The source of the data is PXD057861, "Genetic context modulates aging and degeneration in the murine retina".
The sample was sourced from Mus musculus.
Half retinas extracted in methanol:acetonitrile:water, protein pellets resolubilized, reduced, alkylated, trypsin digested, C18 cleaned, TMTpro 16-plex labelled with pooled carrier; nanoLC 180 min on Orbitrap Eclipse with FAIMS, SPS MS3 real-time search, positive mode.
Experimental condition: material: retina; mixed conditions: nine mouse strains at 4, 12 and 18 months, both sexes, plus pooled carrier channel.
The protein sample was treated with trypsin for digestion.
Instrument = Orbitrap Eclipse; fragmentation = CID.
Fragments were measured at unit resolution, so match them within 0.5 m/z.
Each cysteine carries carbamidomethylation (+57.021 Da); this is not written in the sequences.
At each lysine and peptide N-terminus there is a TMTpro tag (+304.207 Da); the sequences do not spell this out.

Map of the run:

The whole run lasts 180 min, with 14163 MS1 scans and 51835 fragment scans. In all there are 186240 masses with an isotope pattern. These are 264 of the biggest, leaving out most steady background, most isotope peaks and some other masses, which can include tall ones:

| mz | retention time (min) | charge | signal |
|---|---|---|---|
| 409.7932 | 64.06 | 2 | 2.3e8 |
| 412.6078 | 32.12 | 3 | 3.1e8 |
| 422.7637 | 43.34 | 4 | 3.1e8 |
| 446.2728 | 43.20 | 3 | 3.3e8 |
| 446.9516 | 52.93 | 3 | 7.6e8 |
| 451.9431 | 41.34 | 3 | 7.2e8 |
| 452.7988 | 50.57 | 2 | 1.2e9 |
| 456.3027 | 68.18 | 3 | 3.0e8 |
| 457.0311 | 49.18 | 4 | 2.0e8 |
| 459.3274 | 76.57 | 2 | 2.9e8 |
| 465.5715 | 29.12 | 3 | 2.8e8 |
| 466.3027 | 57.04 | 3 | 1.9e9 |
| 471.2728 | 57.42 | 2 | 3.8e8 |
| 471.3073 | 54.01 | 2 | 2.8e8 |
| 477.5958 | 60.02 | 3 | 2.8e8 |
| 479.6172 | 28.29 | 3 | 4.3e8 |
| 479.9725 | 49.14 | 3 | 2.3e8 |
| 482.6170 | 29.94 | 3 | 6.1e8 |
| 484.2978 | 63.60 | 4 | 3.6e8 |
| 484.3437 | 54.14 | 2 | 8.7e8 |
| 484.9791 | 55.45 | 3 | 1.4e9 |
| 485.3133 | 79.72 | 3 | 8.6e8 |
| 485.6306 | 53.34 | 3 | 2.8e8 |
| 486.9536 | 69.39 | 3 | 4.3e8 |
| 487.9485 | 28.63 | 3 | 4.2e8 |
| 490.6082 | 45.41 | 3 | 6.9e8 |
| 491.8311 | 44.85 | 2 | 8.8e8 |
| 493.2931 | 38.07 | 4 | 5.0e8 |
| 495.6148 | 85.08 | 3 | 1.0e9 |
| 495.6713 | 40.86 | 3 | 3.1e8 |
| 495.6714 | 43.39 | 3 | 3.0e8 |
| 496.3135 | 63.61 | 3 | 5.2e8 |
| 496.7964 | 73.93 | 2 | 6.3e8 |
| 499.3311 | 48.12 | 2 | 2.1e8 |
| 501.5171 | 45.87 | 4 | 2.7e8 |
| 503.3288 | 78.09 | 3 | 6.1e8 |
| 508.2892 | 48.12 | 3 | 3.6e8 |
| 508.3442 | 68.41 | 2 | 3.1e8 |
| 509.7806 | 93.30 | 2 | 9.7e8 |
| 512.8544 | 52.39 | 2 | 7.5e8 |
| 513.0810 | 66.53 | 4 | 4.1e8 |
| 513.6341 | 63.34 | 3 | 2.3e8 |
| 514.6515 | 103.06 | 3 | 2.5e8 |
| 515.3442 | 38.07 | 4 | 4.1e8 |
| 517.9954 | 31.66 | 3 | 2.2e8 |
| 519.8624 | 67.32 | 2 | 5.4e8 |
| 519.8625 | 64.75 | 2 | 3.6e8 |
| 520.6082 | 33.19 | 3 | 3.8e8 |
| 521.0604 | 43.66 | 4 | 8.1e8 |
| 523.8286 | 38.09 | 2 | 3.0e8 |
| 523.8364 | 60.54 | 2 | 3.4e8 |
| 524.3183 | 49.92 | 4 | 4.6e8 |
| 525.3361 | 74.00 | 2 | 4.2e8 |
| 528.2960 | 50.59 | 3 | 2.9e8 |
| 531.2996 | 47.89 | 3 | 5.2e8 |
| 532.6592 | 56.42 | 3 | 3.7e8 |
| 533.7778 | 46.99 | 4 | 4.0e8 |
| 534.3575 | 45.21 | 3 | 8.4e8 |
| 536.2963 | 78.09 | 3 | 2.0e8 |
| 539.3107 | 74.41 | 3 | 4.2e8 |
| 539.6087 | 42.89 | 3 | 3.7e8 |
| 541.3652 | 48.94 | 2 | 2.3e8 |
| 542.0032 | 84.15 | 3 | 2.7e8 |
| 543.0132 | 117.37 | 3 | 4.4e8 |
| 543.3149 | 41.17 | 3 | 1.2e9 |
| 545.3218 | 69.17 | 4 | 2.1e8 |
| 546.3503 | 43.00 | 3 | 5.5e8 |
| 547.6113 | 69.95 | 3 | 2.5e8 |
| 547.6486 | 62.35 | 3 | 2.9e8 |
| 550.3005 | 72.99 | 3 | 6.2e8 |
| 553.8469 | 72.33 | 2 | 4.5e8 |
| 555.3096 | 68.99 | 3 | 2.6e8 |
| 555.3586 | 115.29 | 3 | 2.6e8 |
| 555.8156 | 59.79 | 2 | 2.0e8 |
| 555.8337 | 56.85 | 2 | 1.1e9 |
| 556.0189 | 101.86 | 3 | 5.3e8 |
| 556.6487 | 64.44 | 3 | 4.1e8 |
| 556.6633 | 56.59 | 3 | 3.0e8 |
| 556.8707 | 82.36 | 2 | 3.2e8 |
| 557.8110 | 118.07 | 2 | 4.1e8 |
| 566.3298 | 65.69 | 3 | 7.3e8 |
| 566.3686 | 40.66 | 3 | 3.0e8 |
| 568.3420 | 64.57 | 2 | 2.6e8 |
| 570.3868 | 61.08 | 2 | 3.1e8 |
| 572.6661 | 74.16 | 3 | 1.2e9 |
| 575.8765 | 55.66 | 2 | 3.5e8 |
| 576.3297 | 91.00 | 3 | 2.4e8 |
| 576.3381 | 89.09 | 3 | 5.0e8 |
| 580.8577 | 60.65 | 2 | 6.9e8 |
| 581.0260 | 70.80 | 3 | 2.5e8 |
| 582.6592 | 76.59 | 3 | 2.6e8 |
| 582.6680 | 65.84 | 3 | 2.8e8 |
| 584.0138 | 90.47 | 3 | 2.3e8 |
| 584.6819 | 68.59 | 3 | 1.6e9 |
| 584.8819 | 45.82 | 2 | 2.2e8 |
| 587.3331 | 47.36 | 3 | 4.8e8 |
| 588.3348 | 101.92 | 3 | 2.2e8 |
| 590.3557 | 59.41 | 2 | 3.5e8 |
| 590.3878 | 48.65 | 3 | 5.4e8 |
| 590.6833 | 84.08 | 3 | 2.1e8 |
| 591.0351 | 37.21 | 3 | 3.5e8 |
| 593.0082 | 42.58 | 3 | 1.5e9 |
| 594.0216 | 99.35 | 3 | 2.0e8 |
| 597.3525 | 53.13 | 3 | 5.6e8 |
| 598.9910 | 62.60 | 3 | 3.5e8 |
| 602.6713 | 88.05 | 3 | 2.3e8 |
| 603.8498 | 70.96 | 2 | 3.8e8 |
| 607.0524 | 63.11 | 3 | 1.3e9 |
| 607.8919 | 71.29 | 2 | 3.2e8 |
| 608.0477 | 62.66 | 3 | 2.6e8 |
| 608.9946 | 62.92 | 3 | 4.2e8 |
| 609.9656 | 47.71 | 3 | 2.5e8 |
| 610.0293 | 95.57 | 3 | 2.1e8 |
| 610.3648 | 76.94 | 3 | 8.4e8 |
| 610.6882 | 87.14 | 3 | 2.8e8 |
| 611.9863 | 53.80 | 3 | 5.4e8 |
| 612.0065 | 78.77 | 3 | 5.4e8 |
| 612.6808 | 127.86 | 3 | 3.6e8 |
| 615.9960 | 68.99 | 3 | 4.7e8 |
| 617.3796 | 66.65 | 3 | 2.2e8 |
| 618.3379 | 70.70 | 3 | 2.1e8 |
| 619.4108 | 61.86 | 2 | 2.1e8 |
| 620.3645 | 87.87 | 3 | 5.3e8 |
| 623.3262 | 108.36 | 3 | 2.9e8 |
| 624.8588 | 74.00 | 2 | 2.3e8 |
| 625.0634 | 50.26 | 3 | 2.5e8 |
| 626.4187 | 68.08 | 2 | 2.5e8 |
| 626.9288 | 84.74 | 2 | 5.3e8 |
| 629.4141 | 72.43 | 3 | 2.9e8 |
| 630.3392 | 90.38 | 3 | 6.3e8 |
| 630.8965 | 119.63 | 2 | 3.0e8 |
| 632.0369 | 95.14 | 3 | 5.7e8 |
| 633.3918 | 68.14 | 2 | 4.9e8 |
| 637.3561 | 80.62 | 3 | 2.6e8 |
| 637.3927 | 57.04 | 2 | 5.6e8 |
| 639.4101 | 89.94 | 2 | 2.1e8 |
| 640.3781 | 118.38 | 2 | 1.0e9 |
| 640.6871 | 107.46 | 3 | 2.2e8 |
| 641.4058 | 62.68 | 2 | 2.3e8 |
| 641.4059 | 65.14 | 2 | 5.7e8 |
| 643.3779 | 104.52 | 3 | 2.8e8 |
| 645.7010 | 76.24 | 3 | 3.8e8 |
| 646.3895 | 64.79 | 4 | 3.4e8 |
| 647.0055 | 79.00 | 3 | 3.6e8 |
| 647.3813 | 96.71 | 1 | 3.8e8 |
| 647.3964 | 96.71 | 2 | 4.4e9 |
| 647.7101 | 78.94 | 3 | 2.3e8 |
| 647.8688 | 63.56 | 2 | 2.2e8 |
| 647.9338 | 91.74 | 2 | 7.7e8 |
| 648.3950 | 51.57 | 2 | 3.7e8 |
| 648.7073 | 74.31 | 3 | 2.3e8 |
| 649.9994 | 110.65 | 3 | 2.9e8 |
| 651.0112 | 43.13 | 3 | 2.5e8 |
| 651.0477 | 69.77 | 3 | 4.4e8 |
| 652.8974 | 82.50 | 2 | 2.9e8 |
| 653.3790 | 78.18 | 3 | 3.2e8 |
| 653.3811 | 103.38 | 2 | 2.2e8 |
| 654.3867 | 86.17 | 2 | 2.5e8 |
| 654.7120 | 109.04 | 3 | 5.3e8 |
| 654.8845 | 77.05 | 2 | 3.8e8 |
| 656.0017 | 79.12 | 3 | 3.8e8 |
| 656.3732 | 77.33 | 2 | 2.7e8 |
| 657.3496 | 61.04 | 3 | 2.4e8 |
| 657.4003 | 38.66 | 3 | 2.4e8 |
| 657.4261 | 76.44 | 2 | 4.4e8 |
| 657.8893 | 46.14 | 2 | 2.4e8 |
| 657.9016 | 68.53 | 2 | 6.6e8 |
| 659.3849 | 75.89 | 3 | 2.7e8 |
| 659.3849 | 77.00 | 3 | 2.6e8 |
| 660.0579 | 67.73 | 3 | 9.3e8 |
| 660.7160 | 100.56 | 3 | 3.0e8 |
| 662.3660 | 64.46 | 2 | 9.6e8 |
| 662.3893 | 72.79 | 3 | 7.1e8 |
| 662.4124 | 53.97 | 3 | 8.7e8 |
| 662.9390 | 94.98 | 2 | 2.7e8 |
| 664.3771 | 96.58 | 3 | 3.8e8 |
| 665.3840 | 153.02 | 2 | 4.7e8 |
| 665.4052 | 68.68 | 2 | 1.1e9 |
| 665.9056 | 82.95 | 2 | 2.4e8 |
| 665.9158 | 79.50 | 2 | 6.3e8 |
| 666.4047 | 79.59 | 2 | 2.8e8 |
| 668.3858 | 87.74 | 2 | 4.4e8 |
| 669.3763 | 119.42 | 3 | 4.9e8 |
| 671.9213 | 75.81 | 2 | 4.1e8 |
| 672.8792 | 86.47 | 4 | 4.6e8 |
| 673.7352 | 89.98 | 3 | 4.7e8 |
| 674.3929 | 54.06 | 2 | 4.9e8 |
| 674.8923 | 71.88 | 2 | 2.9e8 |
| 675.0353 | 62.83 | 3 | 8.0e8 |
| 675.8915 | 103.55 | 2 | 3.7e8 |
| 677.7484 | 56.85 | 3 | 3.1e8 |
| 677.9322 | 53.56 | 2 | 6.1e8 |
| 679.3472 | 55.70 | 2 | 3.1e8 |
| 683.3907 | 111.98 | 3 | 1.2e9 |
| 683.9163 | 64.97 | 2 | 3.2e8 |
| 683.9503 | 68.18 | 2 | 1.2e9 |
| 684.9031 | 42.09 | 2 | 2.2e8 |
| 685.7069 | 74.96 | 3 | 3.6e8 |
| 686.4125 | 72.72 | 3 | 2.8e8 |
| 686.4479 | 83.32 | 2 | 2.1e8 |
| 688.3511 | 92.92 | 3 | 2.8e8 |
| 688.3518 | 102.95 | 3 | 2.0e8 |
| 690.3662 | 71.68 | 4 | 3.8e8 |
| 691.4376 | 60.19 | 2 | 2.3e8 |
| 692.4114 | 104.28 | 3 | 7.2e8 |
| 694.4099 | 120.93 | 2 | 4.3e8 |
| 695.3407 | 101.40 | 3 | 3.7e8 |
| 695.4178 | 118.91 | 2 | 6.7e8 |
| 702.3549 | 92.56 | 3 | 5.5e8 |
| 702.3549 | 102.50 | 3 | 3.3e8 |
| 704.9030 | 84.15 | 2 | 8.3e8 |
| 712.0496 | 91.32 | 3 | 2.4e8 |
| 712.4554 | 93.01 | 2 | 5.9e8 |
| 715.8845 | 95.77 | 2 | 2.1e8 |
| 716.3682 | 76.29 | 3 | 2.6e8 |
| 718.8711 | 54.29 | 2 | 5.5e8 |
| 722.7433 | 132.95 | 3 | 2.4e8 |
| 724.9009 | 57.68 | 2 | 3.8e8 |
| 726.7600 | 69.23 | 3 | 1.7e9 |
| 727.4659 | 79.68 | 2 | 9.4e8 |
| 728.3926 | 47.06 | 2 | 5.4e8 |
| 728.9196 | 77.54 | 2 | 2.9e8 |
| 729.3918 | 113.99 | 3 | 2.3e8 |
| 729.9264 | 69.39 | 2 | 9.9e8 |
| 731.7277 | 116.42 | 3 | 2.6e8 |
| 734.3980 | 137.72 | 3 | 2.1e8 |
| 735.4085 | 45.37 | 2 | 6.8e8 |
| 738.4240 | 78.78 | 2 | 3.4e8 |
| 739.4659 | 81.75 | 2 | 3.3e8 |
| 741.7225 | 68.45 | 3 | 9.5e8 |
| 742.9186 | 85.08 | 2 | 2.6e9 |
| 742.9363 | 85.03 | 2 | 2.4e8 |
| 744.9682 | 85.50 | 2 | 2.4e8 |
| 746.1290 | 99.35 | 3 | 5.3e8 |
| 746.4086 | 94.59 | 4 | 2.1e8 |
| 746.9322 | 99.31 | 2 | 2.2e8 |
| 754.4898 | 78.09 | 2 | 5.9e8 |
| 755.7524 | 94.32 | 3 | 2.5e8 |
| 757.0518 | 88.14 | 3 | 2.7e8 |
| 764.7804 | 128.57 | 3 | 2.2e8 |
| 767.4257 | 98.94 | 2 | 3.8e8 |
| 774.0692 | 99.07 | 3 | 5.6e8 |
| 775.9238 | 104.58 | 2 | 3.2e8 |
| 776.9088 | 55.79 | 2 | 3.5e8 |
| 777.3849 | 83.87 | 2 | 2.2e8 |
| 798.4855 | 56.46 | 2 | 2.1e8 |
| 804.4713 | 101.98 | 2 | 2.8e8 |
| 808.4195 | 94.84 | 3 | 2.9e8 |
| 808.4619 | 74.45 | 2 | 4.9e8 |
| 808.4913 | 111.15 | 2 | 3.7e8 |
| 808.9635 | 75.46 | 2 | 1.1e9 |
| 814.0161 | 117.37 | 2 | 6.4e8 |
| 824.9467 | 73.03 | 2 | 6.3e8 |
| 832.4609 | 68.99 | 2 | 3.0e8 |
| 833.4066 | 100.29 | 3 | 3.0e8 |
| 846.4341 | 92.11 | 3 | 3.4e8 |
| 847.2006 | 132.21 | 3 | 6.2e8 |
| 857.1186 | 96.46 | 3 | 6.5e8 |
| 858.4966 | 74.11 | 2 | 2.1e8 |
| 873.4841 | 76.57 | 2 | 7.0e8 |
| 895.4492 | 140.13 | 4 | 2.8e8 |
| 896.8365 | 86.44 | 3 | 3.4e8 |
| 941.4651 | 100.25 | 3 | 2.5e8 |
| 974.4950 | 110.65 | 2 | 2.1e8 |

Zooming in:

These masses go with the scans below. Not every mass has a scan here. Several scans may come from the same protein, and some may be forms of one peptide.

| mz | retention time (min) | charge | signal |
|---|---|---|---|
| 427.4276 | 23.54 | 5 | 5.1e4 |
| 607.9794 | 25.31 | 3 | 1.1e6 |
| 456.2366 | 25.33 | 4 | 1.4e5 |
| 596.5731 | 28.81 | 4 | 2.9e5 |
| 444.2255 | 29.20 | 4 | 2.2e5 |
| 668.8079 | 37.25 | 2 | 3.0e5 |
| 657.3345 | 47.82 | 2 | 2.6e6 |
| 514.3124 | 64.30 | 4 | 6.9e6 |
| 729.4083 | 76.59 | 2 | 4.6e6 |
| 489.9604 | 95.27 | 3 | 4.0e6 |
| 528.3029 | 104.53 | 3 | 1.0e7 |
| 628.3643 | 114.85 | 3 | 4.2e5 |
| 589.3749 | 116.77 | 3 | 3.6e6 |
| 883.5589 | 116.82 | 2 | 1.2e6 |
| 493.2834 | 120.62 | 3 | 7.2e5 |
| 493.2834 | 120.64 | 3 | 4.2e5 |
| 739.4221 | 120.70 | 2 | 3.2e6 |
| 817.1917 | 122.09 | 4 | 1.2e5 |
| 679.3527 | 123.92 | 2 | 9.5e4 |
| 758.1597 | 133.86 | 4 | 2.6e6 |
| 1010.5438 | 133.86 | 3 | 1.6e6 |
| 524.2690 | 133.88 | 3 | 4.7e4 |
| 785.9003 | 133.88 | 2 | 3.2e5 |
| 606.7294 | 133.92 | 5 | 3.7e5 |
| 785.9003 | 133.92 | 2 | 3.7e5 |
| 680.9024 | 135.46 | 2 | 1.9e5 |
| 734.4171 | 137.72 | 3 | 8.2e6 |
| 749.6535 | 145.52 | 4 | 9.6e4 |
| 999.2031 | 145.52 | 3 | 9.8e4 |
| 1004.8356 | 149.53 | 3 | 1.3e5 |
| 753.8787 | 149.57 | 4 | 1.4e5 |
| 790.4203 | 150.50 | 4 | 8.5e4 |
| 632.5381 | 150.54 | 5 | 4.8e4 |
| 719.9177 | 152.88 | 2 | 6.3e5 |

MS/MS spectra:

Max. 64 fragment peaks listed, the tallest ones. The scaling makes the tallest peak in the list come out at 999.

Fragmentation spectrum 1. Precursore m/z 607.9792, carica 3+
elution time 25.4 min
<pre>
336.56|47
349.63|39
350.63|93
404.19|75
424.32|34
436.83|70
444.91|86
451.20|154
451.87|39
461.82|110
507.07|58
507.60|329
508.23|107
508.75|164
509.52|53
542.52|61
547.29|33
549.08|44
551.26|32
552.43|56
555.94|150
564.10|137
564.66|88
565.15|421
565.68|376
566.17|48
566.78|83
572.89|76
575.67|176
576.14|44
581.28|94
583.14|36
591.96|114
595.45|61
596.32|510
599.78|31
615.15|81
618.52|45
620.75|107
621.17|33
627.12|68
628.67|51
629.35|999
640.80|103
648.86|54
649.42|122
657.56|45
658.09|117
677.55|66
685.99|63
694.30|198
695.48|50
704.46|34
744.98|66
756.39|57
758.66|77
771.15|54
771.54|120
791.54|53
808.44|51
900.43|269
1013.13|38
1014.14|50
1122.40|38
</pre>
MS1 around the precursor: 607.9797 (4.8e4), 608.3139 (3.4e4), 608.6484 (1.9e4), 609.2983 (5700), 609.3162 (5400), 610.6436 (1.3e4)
Plausible peptides: {"HEEAENNEGGK": "firm, 99%"}
Identified fragments: 451.20 is y1+ | 508.23 is y2+ | 565.68 is y3+ | 694.30 is y4+ | 808.44 is y5+ | 461.82 is y6++ | 1122.40 is y8+ | 350.63 is b3++ | 771.54 is b4+ | 900.43 is b5+ | 507.60 is b6++ | 564.66 is b7++ | 629.35 is b8++ | 658.09 is b9++ | 547.29 is y3-H2O+ | 555.94 is b7-H2O++ | 620.75 is b8-NH3++ or b8-H2O++ | 695.48 is y4+ M+1

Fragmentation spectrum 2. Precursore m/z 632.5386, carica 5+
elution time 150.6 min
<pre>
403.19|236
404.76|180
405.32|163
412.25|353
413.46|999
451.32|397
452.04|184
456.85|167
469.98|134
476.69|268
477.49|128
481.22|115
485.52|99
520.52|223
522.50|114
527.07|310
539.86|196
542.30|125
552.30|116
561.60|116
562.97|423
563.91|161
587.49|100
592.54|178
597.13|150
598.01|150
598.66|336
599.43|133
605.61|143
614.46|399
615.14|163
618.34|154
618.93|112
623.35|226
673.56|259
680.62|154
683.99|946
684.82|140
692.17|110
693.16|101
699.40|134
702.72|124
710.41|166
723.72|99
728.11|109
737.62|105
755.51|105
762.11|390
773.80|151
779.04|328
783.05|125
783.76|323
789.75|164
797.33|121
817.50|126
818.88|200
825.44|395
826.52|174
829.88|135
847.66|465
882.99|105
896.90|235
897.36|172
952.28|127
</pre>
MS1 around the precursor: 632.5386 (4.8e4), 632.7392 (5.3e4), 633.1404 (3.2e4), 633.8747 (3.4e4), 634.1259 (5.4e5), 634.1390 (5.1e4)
Plausible peptides: {"SACSLESNLEGLAGVLEADLPNYK": "firm, 99%"}
Identified fragments: 451.32 is y1+ | 614.46 is y2+ | 825.44 is y4+ | 413.46 is y4++ | 562.97 is y7++ | 683.99 is y9++ | 762.11 is y11++ | 623.35 is b3+ | 710.41 is b4+ | 783.76 is b12++ | 818.88 is b13++ | 847.66 is b14++ | 826.52 is y4+ M+1

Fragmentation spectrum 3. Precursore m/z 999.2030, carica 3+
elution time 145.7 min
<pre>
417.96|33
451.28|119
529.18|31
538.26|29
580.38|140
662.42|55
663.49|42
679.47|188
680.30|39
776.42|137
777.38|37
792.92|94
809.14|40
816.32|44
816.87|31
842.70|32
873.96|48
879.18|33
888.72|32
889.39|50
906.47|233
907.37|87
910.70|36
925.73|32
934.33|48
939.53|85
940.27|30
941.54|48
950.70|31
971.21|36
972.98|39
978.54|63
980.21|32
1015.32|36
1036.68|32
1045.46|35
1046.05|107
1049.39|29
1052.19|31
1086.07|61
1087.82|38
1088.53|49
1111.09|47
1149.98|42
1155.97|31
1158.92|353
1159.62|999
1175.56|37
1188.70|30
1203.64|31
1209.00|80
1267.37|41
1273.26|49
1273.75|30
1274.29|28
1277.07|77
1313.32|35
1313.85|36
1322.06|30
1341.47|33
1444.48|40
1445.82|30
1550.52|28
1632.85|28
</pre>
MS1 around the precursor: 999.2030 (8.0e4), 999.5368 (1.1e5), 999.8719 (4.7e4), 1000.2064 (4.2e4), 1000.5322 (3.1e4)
Plausible peptides: {"LLMNPTNDGGQWDMLVNIVEK": "firm, 99%"}
Identified fragments: 451.28 is y1+ | 580.38 is y2+ | 679.47 is y3+ | 906.47 is y5+ | 776.42 is b4+ | 1088.53 is b7+ | 1203.64 is b8+ | 1445.82 is b11+ | 873.96 is b13++ | 939.53 is b14++ | 1158.92 is b18++ | 1273.26 is b20++ | 680.30 is y3+ M+1 | 777.38 is b4+ M+1 | 907.37 is y5+ M+1

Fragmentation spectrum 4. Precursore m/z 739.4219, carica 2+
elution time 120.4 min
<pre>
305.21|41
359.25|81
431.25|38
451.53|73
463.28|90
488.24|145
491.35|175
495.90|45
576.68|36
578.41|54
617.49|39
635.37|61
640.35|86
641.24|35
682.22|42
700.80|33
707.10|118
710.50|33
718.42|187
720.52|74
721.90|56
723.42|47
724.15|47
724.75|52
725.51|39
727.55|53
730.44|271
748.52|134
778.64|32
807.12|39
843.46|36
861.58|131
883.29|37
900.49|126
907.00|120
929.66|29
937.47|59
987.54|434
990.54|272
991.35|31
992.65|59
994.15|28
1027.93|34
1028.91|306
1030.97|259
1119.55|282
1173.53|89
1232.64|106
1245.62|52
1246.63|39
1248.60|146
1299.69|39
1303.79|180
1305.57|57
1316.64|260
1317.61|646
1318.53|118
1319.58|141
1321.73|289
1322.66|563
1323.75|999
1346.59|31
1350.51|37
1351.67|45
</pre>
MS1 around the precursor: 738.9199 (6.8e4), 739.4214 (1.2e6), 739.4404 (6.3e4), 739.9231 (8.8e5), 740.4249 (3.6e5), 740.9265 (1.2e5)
Plausible peptides: {"WSGLLEELAR": "firm, 99%"}
Identified fragments: 359.25 is y3+ | 488.24 is y4+ | 900.49 is y8+ | 987.54 is y9+ | 491.35 is b1+ | 578.41 is b2+ | 635.37 is b3+ | 748.52 is b4+ | 861.58 is b5+ | 990.54 is b6+ | 1119.55 is b7+ | 1232.64 is b8+ | 1303.79 is b9+ | 463.28 is a1+ | 720.52 is a4+ | 730.44 is y6+ or b4-H2O+ | 991.35 is b6+ M+1

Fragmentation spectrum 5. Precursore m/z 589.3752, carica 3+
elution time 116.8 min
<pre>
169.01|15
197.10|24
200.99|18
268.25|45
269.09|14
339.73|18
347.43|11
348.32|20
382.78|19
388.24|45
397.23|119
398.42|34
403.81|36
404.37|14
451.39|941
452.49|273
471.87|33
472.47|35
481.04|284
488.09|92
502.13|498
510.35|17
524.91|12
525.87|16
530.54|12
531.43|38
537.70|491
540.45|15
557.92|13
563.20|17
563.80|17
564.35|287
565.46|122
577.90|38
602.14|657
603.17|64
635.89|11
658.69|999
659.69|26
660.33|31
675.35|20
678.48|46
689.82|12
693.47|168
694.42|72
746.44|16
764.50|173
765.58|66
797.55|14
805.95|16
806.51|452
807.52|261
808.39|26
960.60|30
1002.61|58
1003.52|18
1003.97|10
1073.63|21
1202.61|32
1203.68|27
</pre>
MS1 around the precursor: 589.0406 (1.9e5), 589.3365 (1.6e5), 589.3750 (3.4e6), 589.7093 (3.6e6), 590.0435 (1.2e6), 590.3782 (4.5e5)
Plausible peptides: {"LLFQPVAELK": "firm, 99%"}
Identified fragments: 451.39 is y1+ | 564.35 is y2+ | 693.47 is y3+ | 764.50 is y4+ | 960.60 is y6+ | 481.04 is y6++ | 531.43 is b2+ | 678.48 is b3+ | 806.51 is b4+ | 403.81 is b4++ | 1002.61 is b6+ | 502.13 is b6++ | 1073.63 is b7+ | 537.70 is b7++ | 1202.61 is b8+ | 602.14 is b8++ | 658.69 is b9++ | 471.87 is y6-H2O++ | 565.46 is y2+ M+1 | 694.42 is y3+ M+1 | 765.58 is y4+ M+1 | 807.52 is b4+ M+1 | 1003.52 is b6+ M+1 | 1203.68 is b8+ M+1

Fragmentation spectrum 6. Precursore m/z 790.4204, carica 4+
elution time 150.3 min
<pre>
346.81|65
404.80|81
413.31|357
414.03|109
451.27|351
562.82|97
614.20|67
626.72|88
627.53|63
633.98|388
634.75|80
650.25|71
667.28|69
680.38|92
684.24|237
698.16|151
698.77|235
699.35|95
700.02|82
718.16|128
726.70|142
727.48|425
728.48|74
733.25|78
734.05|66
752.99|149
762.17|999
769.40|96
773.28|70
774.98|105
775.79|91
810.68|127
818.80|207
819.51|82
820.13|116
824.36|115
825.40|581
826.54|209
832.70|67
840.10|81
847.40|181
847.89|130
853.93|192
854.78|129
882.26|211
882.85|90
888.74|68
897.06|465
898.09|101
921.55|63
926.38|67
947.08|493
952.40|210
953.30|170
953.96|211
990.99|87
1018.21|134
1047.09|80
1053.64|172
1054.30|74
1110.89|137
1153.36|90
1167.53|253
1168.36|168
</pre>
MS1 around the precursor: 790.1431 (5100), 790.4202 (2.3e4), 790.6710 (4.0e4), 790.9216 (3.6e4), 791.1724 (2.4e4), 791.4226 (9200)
The same neutral mass as scan 2, in a different charge state and at about the same time. The peaks in common include scan 2's b13++, b14++, y1+, y2+, y4+, y4++, y7++ and y11++.
Plausible peptides: {"SACSLESNLEGLAGVLEADLPNYK": "firm, 99%"}
Identified fragments: 451.27 is y1+ | 614.20 is y2+ | 825.40 is y4+ | 413.31 is y4++ | 562.82 is y7++ | 733.25 is y10++ | 762.17 is y11++ | 853.93 is y13++ | 882.85 is y14++ | 947.08 is y15++ | 952.40 is b6+ | 1153.36 is b8+ | 633.98 is b9++ | 818.80 is b13++ | 847.40 is b14++ | 897.06 is b15++ | 1018.21 is b17++ | 1110.89 is b19++ | 1167.53 is b20++ | 921.55 is y5-NH3+ | 1053.64 is y6+ or b18++ | 826.54 is y4+ M+1

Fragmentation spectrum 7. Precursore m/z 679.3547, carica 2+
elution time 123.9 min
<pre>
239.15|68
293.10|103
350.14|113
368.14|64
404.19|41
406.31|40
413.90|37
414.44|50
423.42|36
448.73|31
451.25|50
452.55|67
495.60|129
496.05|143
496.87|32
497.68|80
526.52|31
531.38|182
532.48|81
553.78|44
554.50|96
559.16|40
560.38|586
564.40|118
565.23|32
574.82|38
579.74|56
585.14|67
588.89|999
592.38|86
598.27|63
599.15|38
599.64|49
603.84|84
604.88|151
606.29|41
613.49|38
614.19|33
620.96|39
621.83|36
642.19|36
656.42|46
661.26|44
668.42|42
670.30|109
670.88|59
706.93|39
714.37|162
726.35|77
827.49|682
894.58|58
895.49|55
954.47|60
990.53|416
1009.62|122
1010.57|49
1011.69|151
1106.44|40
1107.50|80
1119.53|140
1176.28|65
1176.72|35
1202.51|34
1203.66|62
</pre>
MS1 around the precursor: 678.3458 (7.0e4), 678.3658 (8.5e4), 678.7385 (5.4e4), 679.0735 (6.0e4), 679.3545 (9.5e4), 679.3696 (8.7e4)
Plausible peptides: {"VYFIYEGY": "firm, 99%"}
Identified fragments: 239.15 is y2+ | 368.14 is y3+ | 531.38 is y4+ | 954.47 is y7+ | 404.19 is b1+ | 714.37 is b3+ | 827.49 is b4+ | 990.53 is b5+ | 1119.53 is b6+ | 1176.72 is b7+ | 350.14 is y3-H2O+ | 670.30 is parent-H2O++ | 532.48 is y4+ M+1

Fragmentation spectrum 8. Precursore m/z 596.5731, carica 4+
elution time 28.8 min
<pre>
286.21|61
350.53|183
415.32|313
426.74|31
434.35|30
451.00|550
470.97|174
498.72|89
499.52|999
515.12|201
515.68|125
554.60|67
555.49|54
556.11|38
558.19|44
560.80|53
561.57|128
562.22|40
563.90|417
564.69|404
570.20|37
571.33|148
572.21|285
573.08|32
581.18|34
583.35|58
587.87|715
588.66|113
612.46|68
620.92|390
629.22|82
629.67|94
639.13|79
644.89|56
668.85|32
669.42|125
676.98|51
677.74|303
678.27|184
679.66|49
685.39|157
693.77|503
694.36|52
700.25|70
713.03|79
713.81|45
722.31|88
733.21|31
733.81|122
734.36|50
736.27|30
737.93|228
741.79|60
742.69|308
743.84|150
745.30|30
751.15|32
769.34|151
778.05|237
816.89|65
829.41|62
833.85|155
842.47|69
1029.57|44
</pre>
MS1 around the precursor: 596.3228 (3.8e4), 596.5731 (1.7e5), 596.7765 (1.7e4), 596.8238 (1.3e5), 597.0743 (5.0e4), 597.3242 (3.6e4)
Plausible peptides: {"EHEEAENNEGGKK": "firm, 99%"}
Identified fragments: 470.97 is y3++ | 499.52 is y4++ | 620.92 is y6++ | 677.74 is y7++ | 742.69 is y8++ | 778.05 is y9++ | 842.47 is y10++ | 571.33 is b2+ | 286.21 is b2++ | 700.25 is b3+ | 829.41 is b4+ | 415.32 is b4++ | 1029.57 is b6+ | 515.12 is b6++ | 572.21 is b7++ | 629.67 is b8++ | 693.77 is b9++ | 722.31 is b10++ | 451.00 is b5++ or y1+

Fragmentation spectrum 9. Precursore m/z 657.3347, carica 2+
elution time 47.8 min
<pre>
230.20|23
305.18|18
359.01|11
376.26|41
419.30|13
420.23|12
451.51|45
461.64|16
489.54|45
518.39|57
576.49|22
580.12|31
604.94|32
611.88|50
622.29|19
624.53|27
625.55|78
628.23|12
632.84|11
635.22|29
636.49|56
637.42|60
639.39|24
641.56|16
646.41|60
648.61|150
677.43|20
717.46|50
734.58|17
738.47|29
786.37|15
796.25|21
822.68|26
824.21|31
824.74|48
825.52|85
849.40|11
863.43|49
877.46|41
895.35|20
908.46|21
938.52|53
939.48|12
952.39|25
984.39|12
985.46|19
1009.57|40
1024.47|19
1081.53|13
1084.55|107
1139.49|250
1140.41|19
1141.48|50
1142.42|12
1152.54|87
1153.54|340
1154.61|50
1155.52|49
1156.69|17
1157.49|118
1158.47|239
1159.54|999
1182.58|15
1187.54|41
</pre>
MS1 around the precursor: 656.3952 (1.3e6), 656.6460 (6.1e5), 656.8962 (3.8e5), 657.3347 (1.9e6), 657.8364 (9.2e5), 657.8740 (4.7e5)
Plausible peptides: {"GGVQACFDR": "good, 90%"}
Identified fragments: 796.25 is y6+ | 952.39 is y8+ | 518.39 is b3+ | 646.41 is b4+ | 717.46 is b5+ | 1139.49 is b8+ | 648.61 is parent-H2O++ | 1140.41 is b8+ M+1

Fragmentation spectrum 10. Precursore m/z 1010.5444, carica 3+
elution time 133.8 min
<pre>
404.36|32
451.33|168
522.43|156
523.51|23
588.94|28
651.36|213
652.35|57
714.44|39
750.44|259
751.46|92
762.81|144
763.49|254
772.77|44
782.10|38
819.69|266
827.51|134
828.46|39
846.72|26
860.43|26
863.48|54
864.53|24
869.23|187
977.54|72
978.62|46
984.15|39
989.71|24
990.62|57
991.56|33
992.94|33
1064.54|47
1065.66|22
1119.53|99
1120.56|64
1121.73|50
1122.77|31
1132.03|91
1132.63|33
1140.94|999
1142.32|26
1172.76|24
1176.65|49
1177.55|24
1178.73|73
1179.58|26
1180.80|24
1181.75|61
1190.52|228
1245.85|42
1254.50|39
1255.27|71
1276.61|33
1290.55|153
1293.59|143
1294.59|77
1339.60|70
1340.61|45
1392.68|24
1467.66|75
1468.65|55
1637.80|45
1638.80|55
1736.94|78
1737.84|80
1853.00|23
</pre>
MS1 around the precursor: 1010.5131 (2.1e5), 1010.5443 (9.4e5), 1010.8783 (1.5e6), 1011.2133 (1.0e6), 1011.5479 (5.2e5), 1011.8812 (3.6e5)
Against scan 7, the neutral mass is about 1671.92 Da heavier. The peaks in common include scan 7's b1+, b3+, b4+, b5+, b6+ and b7+.
Plausible peptides: {"VYFIYEGYQGLVDGGSNIVEAK": "firm, 99%"}
Identified fragments: 451.33 is y1+ | 522.43 is y2+ | 651.36 is y3+ | 750.44 is y4+ | 863.48 is y5+ | 977.54 is y6+ | 1064.54 is y7+ | 1178.73 is y9+ | 1293.59 is y10+ | 1392.68 is y11+ | 782.10 is y13++ | 404.36 is b1+ | 714.44 is b3+ | 827.51 is b4+ | 990.62 is b5+ | 1119.53 is b6+ | 1176.65 is b7+ | 1339.60 is b8+ | 1467.66 is b9+ | 762.81 is b10++ | 1637.80 is b11+ | 819.69 is b11++ | 1736.94 is b12+ | 869.23 is b12++ | 1140.94 is b18++ | 1190.52 is b19++ | 1290.55 is b21++ | 1276.61 is y10-NH3+ | 1132.03 is b18-H2O++ or b18-NH3++ | 523.51 is y2+ M+1 | 652.35 is y3+ M+1 | 751.46 is y4+ M+1 | 828.46 is b4+ M+1 | 864.53 is y5+ M+1 | 978.62 is y6+ M+1 | 991.56 is b5+ M+1 | 1065.66 is y7+ M+1 | 1120.56 is b6+ M+1 | 1177.55 is b7+ M+1 | 1179.58 is y9+ M+1 | 1294.59 is y10+ M+1 | 1340.61 is b8+ M+1 | 1468.65 is b9+ M+1 | 1638.80 is b11+ M+1 | 1737.84 is b12+ M+1

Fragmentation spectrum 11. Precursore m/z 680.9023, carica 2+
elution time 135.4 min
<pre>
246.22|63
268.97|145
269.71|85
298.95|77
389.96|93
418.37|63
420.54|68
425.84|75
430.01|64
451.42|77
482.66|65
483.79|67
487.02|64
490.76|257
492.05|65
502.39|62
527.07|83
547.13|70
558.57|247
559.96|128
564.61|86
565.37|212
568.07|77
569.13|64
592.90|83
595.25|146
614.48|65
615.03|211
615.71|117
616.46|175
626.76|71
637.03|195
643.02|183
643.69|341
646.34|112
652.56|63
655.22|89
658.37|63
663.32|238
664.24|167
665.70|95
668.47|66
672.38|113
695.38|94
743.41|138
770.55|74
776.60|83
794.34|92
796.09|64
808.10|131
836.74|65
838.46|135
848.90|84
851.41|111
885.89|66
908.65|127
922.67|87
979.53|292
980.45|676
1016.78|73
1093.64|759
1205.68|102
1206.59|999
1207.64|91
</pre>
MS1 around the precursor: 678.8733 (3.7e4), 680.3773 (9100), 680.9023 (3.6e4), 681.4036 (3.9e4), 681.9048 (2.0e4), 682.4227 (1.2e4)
Plausible peptides: {"LFVWEILH": "fair, 65%"}
Identified fragments: 268.97 is y2+ | 418.37 is b1+ | 565.37 is b2+ | 979.53 is b5+ | 1205.68 is b7+ | 547.13 is b2-H2O+ | 646.34 is b3-H2O+

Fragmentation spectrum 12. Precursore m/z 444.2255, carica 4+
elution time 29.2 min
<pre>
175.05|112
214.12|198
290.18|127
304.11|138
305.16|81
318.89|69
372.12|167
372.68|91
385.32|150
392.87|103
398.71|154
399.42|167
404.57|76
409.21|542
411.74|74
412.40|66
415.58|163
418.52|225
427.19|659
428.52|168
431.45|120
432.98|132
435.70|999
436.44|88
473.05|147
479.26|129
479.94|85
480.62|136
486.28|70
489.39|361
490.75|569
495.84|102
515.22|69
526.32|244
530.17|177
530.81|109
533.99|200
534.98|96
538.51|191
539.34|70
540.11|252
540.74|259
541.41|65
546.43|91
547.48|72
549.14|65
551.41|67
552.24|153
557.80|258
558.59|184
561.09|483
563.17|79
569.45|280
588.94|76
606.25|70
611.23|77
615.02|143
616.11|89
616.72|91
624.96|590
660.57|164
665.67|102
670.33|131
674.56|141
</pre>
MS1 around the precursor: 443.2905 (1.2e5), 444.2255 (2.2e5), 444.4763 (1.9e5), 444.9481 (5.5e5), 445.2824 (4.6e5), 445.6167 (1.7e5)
Plausible peptides: {"LQNHCYQVHDR": "firm, 99%"}
Identified fragments: 175.05 is y1+ | 290.18 is y2+ | 427.19 is y3+ | 526.32 is y4+ | 409.21 is y6++ | 489.39 is y7++ | 557.80 is y8++ | 615.02 is y9++ | 418.52 is b1+ | 546.43 is b2+ | 660.57 is b3+ | 399.42 is b4++ | 479.26 is b5++ | 561.09 is b6++ | 624.96 is b7++ | 674.56 is b8++ | 318.89 is y5-H2O++

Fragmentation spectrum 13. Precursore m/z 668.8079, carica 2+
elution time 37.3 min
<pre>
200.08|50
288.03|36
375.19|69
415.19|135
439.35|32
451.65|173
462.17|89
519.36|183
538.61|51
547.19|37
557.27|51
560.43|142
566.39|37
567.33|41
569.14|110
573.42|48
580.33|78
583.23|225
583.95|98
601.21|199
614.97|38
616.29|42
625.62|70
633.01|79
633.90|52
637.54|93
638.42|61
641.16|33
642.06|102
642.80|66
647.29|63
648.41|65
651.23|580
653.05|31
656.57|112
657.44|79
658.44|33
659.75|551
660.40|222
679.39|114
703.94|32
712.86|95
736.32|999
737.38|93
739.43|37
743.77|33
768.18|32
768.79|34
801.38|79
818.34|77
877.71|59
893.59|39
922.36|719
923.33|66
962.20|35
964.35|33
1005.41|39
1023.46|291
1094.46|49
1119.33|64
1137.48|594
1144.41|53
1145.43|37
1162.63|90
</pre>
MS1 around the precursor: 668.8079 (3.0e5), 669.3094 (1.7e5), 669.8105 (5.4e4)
Plausible peptides: not identified

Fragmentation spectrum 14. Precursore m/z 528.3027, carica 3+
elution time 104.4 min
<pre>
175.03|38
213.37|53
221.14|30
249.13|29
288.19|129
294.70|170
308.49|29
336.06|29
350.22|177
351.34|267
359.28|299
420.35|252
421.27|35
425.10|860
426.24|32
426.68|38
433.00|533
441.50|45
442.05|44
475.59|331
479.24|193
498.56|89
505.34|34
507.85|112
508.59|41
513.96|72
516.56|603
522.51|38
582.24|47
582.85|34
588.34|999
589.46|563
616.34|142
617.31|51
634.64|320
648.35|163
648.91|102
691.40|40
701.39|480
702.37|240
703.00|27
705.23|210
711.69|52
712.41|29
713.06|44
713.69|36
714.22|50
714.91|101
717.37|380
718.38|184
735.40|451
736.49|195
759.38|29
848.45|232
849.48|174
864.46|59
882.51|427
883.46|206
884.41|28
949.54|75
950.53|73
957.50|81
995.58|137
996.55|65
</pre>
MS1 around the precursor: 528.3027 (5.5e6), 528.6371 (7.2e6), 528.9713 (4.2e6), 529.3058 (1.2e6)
Plausible peptides: {"DLTTFLYHLR": "firm, 99%"}
Identified fragments: 175.03 is y1+ | 288.19 is y2+ | 588.34 is y4+ | 294.70 is y4++ | 701.39 is y5+ | 351.34 is y5++ | 848.45 is y6+ | 949.54 is y7+ | 475.59 is y7++ | 582.24 is y9++ | 420.35 is b1+ | 735.40 is b4+ | 882.51 is b5+ | 995.58 is b6+ | 498.56 is b6++ | 648.35 is b8++ | 705.23 is b9++ | 616.34 is b3-H2O+ | 717.37 is b4-H2O+ | 864.46 is b5-H2O+ | 433.00 is b5-H2O++ | 505.34 is a2+ | 425.10 is y6++ or y3+ | 421.27 is b1+ M+1 | 617.31 is b3-H2O+ M+1 | 702.37 is y5+ M+1 | 718.38 is b4-H2O+ M+1 | 736.49 is b4+ M+1 | 883.46 is b5+ M+1 | 996.55 is b6+ M+1

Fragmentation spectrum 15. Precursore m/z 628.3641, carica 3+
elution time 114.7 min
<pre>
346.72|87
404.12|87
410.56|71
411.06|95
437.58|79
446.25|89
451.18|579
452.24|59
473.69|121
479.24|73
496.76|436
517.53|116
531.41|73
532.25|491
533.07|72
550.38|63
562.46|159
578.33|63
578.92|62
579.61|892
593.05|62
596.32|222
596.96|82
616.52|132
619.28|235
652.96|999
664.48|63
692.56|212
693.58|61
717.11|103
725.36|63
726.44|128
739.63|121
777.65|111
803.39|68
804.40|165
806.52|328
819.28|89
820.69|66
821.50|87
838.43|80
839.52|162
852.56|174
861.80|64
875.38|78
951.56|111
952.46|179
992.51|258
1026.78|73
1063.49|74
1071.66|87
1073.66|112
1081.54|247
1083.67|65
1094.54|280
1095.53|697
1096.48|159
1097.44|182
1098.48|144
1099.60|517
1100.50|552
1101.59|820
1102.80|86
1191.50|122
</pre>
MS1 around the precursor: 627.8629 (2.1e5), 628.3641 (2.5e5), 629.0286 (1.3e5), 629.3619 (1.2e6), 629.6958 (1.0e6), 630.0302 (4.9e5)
Plausible peptides: {"LDCLWAQIQK": "firm, 99%"}
Identified fragments: 451.18 is y1+ | 579.61 is y2+ | 692.56 is y3+ | 820.69 is y4+ | 411.06 is y4++ | 446.25 is y5++ | 806.52 is b4+ | 992.51 is b5+ | 496.76 is b5++ | 1063.49 is b6+ | 532.25 is b6++ | 1191.50 is b7+ | 652.96 is b8++ | 717.11 is b9++ | 562.46 is y2-NH3+ | 596.32 is b7++ or y7++ | 452.24 is y1+ M+1

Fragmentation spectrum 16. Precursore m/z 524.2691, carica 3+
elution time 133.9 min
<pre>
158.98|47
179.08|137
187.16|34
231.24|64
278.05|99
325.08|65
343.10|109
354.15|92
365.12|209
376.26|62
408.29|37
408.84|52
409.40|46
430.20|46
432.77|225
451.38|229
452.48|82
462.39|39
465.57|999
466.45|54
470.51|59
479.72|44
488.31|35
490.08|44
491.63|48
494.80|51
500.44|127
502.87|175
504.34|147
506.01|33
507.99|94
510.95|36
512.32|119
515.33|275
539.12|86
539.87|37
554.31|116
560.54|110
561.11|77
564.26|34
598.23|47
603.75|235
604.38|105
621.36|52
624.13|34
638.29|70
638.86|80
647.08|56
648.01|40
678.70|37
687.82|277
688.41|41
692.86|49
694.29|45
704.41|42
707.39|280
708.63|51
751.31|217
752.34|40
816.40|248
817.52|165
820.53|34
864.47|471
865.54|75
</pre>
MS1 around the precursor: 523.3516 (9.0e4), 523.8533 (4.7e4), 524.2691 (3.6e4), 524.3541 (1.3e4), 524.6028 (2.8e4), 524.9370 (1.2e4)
Plausible peptides: {"FSPDLWGVSVC": "firm, 99%"}
Identified fragments: 179.08 is y1+ | 278.05 is y2+ | 365.12 is y3+ | 707.39 is y6+ | 820.53 is y7+ | 539.12 is b2+ | 751.31 is b4+ | 864.47 is b5+ | 432.77 is b5++ | 554.31 is b7++ | 603.75 is b8++ | 687.82 is b10-H2O++ | 158.98 is immonium W | 752.34 is b4+ M+1 | 865.54 is b5+ M+1

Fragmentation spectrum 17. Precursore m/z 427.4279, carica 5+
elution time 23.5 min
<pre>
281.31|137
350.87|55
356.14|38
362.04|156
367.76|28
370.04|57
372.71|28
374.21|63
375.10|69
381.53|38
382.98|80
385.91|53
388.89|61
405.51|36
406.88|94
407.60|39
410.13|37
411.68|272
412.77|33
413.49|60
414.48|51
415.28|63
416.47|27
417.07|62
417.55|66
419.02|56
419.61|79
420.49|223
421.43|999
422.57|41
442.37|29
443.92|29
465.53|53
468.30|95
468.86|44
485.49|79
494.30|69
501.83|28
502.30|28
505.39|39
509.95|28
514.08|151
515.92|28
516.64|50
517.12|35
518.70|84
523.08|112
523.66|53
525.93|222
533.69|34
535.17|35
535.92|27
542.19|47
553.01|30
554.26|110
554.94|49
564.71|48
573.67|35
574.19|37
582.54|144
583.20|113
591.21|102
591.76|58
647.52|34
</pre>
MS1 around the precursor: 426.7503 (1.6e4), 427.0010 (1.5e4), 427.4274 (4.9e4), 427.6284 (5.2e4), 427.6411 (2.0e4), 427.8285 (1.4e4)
Plausible peptides: {"HSYENDGGQPHKR": "firm, 98%"}
Identified fragments: 421.43 is y4++ | 514.08 is y6++ | 362.04 is y7+++ | 442.37 is b1+ | 468.30 is b5++ | 525.93 is b6++ | 554.26 is b7++ | 583.20 is b8++

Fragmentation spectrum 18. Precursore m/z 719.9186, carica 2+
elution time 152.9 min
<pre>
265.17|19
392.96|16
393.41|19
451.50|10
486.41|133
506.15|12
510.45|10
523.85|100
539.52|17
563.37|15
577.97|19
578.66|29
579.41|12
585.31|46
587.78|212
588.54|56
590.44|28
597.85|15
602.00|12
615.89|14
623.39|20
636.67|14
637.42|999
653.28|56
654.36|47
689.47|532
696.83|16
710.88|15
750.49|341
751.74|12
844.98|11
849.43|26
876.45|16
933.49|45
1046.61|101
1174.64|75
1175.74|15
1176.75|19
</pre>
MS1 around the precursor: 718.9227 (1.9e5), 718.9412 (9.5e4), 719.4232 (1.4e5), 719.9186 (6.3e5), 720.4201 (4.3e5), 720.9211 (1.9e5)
Plausible peptides: {"DGIVPFLQVF": "firm, 99%"}
Identified fragments: 653.28 is y5+ | 750.49 is y6+ | 849.43 is y7+ | 590.44 is b3+ | 689.47 is b4+ | 933.49 is b6+ | 1046.61 is b7+ | 1174.64 is b8+ | 1175.74 is b8+ M+1

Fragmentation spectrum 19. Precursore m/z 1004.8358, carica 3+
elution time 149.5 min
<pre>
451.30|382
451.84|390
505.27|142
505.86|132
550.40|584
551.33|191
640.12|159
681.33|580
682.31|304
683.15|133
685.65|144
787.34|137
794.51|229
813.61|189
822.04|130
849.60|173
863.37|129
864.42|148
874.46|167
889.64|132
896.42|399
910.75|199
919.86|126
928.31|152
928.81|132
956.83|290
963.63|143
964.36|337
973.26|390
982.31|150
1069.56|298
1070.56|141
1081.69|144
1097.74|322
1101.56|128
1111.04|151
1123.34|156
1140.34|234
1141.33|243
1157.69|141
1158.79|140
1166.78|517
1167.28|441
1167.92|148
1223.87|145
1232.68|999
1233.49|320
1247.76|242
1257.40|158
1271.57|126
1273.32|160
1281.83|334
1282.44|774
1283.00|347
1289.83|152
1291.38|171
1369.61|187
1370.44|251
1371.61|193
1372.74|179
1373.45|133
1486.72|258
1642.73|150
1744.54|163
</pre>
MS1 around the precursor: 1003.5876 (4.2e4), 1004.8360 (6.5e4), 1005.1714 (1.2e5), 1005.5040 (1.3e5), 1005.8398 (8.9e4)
Plausible peptides: {"SIEDFLSCLDSATEACDIMVK": "firm, 99%"}
Identified fragments: 451.30 is y1+ | 550.40 is y2+ | 681.33 is y3+ | 794.51 is y4+ | 1069.56 is y6+ | 505.27 is b2+ | 896.42 is b5+ | 1369.61 is b9+ | 1642.73 is b12+ | 822.04 is b12++ | 1166.78 is b18++ | 1281.83 is b20++ | 863.37 is b13-H2O++ | 963.63 is b15-H2O++ | 1157.69 is b18-H2O++ | 551.33 is y2+ M+1 | 682.31 is y3+ M+1 | 1070.56 is y6+ M+1

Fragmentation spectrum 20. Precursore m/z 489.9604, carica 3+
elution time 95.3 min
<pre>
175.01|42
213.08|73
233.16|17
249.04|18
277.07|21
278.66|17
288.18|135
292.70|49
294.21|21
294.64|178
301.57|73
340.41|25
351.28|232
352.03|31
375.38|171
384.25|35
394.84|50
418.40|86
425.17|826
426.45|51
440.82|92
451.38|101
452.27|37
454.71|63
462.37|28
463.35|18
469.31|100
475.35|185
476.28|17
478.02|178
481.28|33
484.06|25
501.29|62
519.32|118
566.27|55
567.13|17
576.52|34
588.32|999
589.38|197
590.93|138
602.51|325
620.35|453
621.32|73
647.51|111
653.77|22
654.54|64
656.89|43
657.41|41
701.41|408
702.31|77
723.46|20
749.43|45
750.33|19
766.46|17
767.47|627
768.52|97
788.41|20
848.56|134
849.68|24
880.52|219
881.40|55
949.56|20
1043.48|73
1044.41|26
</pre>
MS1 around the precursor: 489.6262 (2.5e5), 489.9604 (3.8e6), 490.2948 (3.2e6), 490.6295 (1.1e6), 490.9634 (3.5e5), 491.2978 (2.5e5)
Compared with scan 14, this peptide measures about 115.03 Da lighter. Recurring here: scan 14's y2+, y4+, y4++, y5+, y5++, y6+, y7+ and y7++. Shifted by that mass, divided by the ion's charge: that scan's b4+ to 620.35 (b3+ here), b5+ to 767.47 (b4+ here), b6+ to 880.52 (b5+ here), b6++ to 440.82 (b5++ here), b8++ to 590.93 (b7++ here).
Plausible peptides: {"LTTFLYHLR": "firm, 99%"}
Identified fragments: 175.01 is y1+ | 288.18 is y2+ | 425.17 is y3+ | 213.08 is y3++ | 588.32 is y4+ | 294.64 is y4++ | 701.41 is y5+ | 351.28 is y5++ | 848.56 is y6+ | 949.56 is y7+ | 475.35 is y7++ | 418.40 is b1+ | 519.32 is b2+ | 620.35 is b3+ | 767.47 is b4+ | 384.25 is b4++ | 880.52 is b5+ | 440.82 is b5++ | 1043.48 is b6+ | 590.93 is b7++ | 647.51 is b8++ | 501.29 is b2-H2O+ | 749.43 is b4-H2O+ | 375.38 is b4-H2O++ | 589.38 is y4+ M+1 | 621.32 is b3+ M+1 | 702.31 is y5+ M+1 | 750.33 is b4-H2O+ M+1 | 768.52 is b4+ M+1 | 849.68 is y6+ M+1 | 881.40 is b5+ M+1 | 1044.41 is b6+ M+1

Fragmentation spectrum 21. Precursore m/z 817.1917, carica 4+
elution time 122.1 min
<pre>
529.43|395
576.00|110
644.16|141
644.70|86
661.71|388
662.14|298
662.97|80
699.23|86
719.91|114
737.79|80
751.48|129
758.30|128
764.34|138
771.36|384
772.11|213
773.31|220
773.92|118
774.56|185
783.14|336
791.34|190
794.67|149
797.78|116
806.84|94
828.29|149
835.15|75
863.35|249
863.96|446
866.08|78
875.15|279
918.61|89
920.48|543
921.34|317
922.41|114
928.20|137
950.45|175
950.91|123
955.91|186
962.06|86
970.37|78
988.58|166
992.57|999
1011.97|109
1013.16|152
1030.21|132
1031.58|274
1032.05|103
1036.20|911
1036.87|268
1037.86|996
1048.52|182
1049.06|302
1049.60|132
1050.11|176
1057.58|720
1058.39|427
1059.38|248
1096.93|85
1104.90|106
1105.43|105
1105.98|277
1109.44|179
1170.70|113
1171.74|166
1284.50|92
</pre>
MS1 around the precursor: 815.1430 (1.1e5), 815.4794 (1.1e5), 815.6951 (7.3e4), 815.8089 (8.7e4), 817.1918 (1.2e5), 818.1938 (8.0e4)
Plausible peptides: {"LCGETEDKLAQELIHFELQVER": "firm, 99%"}
Identified fragments: 773.31 is y6+ | 920.48 is y7+ | 1057.58 is y8+ | 529.43 is y8++ | 1170.70 is y9+ | 758.30 is y16+++ | 835.15 is y18+++ | 950.45 is y21+++ | 764.34 is b4+ | 1109.44 is b7+ | 863.96 is b10++ | 1049.06 is b13++ | 1105.43 is b14++ | 783.14 is b15+++ | 918.61 is b11-H2O++ | 771.36 is y12++ or b8++ | 921.34 is y7+ M+1 | 1058.39 is y8+ M+1

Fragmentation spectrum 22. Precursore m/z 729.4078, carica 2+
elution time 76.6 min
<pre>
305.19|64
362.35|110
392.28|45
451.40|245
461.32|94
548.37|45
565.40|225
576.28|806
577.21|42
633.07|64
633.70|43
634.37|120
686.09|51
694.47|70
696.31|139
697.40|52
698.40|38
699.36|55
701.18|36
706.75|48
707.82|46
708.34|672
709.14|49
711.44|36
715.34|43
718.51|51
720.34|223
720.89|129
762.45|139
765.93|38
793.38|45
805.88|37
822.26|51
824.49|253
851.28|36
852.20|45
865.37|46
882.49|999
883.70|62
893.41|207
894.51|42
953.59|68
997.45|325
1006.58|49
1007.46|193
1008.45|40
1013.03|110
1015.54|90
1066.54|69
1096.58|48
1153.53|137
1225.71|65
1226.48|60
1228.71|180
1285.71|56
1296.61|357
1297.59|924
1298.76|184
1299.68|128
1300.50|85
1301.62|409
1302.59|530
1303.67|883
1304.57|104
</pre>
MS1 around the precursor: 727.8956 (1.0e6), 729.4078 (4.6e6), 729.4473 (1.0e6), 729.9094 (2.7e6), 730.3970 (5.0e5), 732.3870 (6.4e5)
Plausible peptides: {"GVDWMNK": "firm, 99%"}
Identified fragments: 451.40 is y1+ | 565.40 is y2+ | 696.31 is y3+ | 882.49 is y4+ | 997.45 is y5+ | 1096.58 is y6+ | 362.35 is b1+ | 461.32 is b2+ | 576.28 is b3+ | 762.45 is b4+ | 893.41 is b5+ | 1007.46 is b6+ | 720.34 is parent-H2O++ | 577.21 is b3+ M+1 | 697.40 is y3+ M+1 | 894.51 is b5+ M+1 | 1008.45 is b6+ M+1

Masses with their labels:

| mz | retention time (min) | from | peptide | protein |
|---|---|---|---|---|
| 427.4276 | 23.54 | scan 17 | HSYENDGGQPHKR | Ncbp1 |
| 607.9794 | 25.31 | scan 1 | HEEAENNEGGK | Slc12a5 |
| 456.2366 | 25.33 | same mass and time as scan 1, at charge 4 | HEEAENNEGGK | Slc12a5 |
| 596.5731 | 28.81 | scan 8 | EHEEAENNEGGKK | Slc12a5 |
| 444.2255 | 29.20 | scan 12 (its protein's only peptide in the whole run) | LQNHCYQVHDR | Nsmce1 (rests on one peptide) |
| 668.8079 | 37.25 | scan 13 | no label | - |
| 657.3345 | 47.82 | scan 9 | GGVQACFDR | Gnat2 |
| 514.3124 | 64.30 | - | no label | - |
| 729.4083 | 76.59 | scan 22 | GVDWMNK | Ndufv1 |
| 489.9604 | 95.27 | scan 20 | LTTFLYHLR | Slc12a5 |
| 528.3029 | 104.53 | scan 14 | DLTTFLYHLR | Slc12a5 |
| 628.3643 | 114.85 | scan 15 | LDCLWAQIQK | Ncbp1 |
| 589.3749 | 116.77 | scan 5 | LLFQPVAELK | Pfkp |
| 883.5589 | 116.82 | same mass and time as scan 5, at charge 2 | LLFQPVAELK | Pfkp |
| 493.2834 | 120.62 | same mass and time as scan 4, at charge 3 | WSGLLEELAR | Pfkp |
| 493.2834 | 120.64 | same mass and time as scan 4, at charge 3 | WSGLLEELAR | Pfkp |
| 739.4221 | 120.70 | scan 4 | WSGLLEELAR | Pfkp |
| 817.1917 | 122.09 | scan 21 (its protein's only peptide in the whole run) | LCGETEDKLAQELIHFELQVER | Arhgap44 (rests on one peptide) |
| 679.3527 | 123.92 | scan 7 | VYFIYEGY | Pfkp |
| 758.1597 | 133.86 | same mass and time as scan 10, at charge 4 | VYFIYEGYQGLVDGGSNIVEAK | Pfkp |
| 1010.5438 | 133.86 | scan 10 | VYFIYEGYQGLVDGGSNIVEAK | Pfkp |
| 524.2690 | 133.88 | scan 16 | FSPDLWGVSVC | Gls |
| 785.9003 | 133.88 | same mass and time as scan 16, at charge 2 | FSPDLWGVSVC | Gls |
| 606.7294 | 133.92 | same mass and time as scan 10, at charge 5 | VYFIYEGYQGLVDGGSNIVEAK | Pfkp |
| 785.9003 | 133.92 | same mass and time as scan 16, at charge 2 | FSPDLWGVSVC | Gls |
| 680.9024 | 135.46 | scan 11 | LFVWEILH (uncertain) | Ncbp1, if the peptide is right |
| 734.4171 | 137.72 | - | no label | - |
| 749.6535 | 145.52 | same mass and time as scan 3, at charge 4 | LLMNPTNDGGQWDMLVNIVEK | Blmh |
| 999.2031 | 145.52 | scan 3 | LLMNPTNDGGQWDMLVNIVEK | Blmh |
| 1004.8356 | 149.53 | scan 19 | SIEDFLSCLDSATEACDIMVK | Ufl1 |
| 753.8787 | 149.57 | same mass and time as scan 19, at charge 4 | SIEDFLSCLDSATEACDIMVK | Ufl1 |
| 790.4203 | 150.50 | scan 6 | SACSLESNLEGLAGVLEADLPNYK | Ncbp1 |
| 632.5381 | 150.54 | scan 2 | SACSLESNLEGLAGVLEADLPNYK | Ncbp1 |
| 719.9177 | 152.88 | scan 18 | DGIVPFLQVF | Slc12a5 |

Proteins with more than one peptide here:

- Scans 1, 8, 14, 18 and 20: 5 peptides of Solute carrier family 12 member 5 (Slc12a5, Q91V14). These scans cover residues 100-112, 539-548 and 897-906 of its 1138 residues.
- Scans 2, 6, 15 and 17: 3 peptides of Nuclear cap-binding protein subunit 1 (Ncbp1, Q3UYV9). These scans cover residues 6-18, 42-65 and 229-238 of its 790 residues. Scan 11 may belong here too.
- Scans 4, 5, 7 and 10: 4 peptides of ATP-dependent 6-phosphofructokinase, platelet type (Pfkp, Q9WUA3). These scans cover residues 56-77, 140-149 and 726-735 of its 784 residues.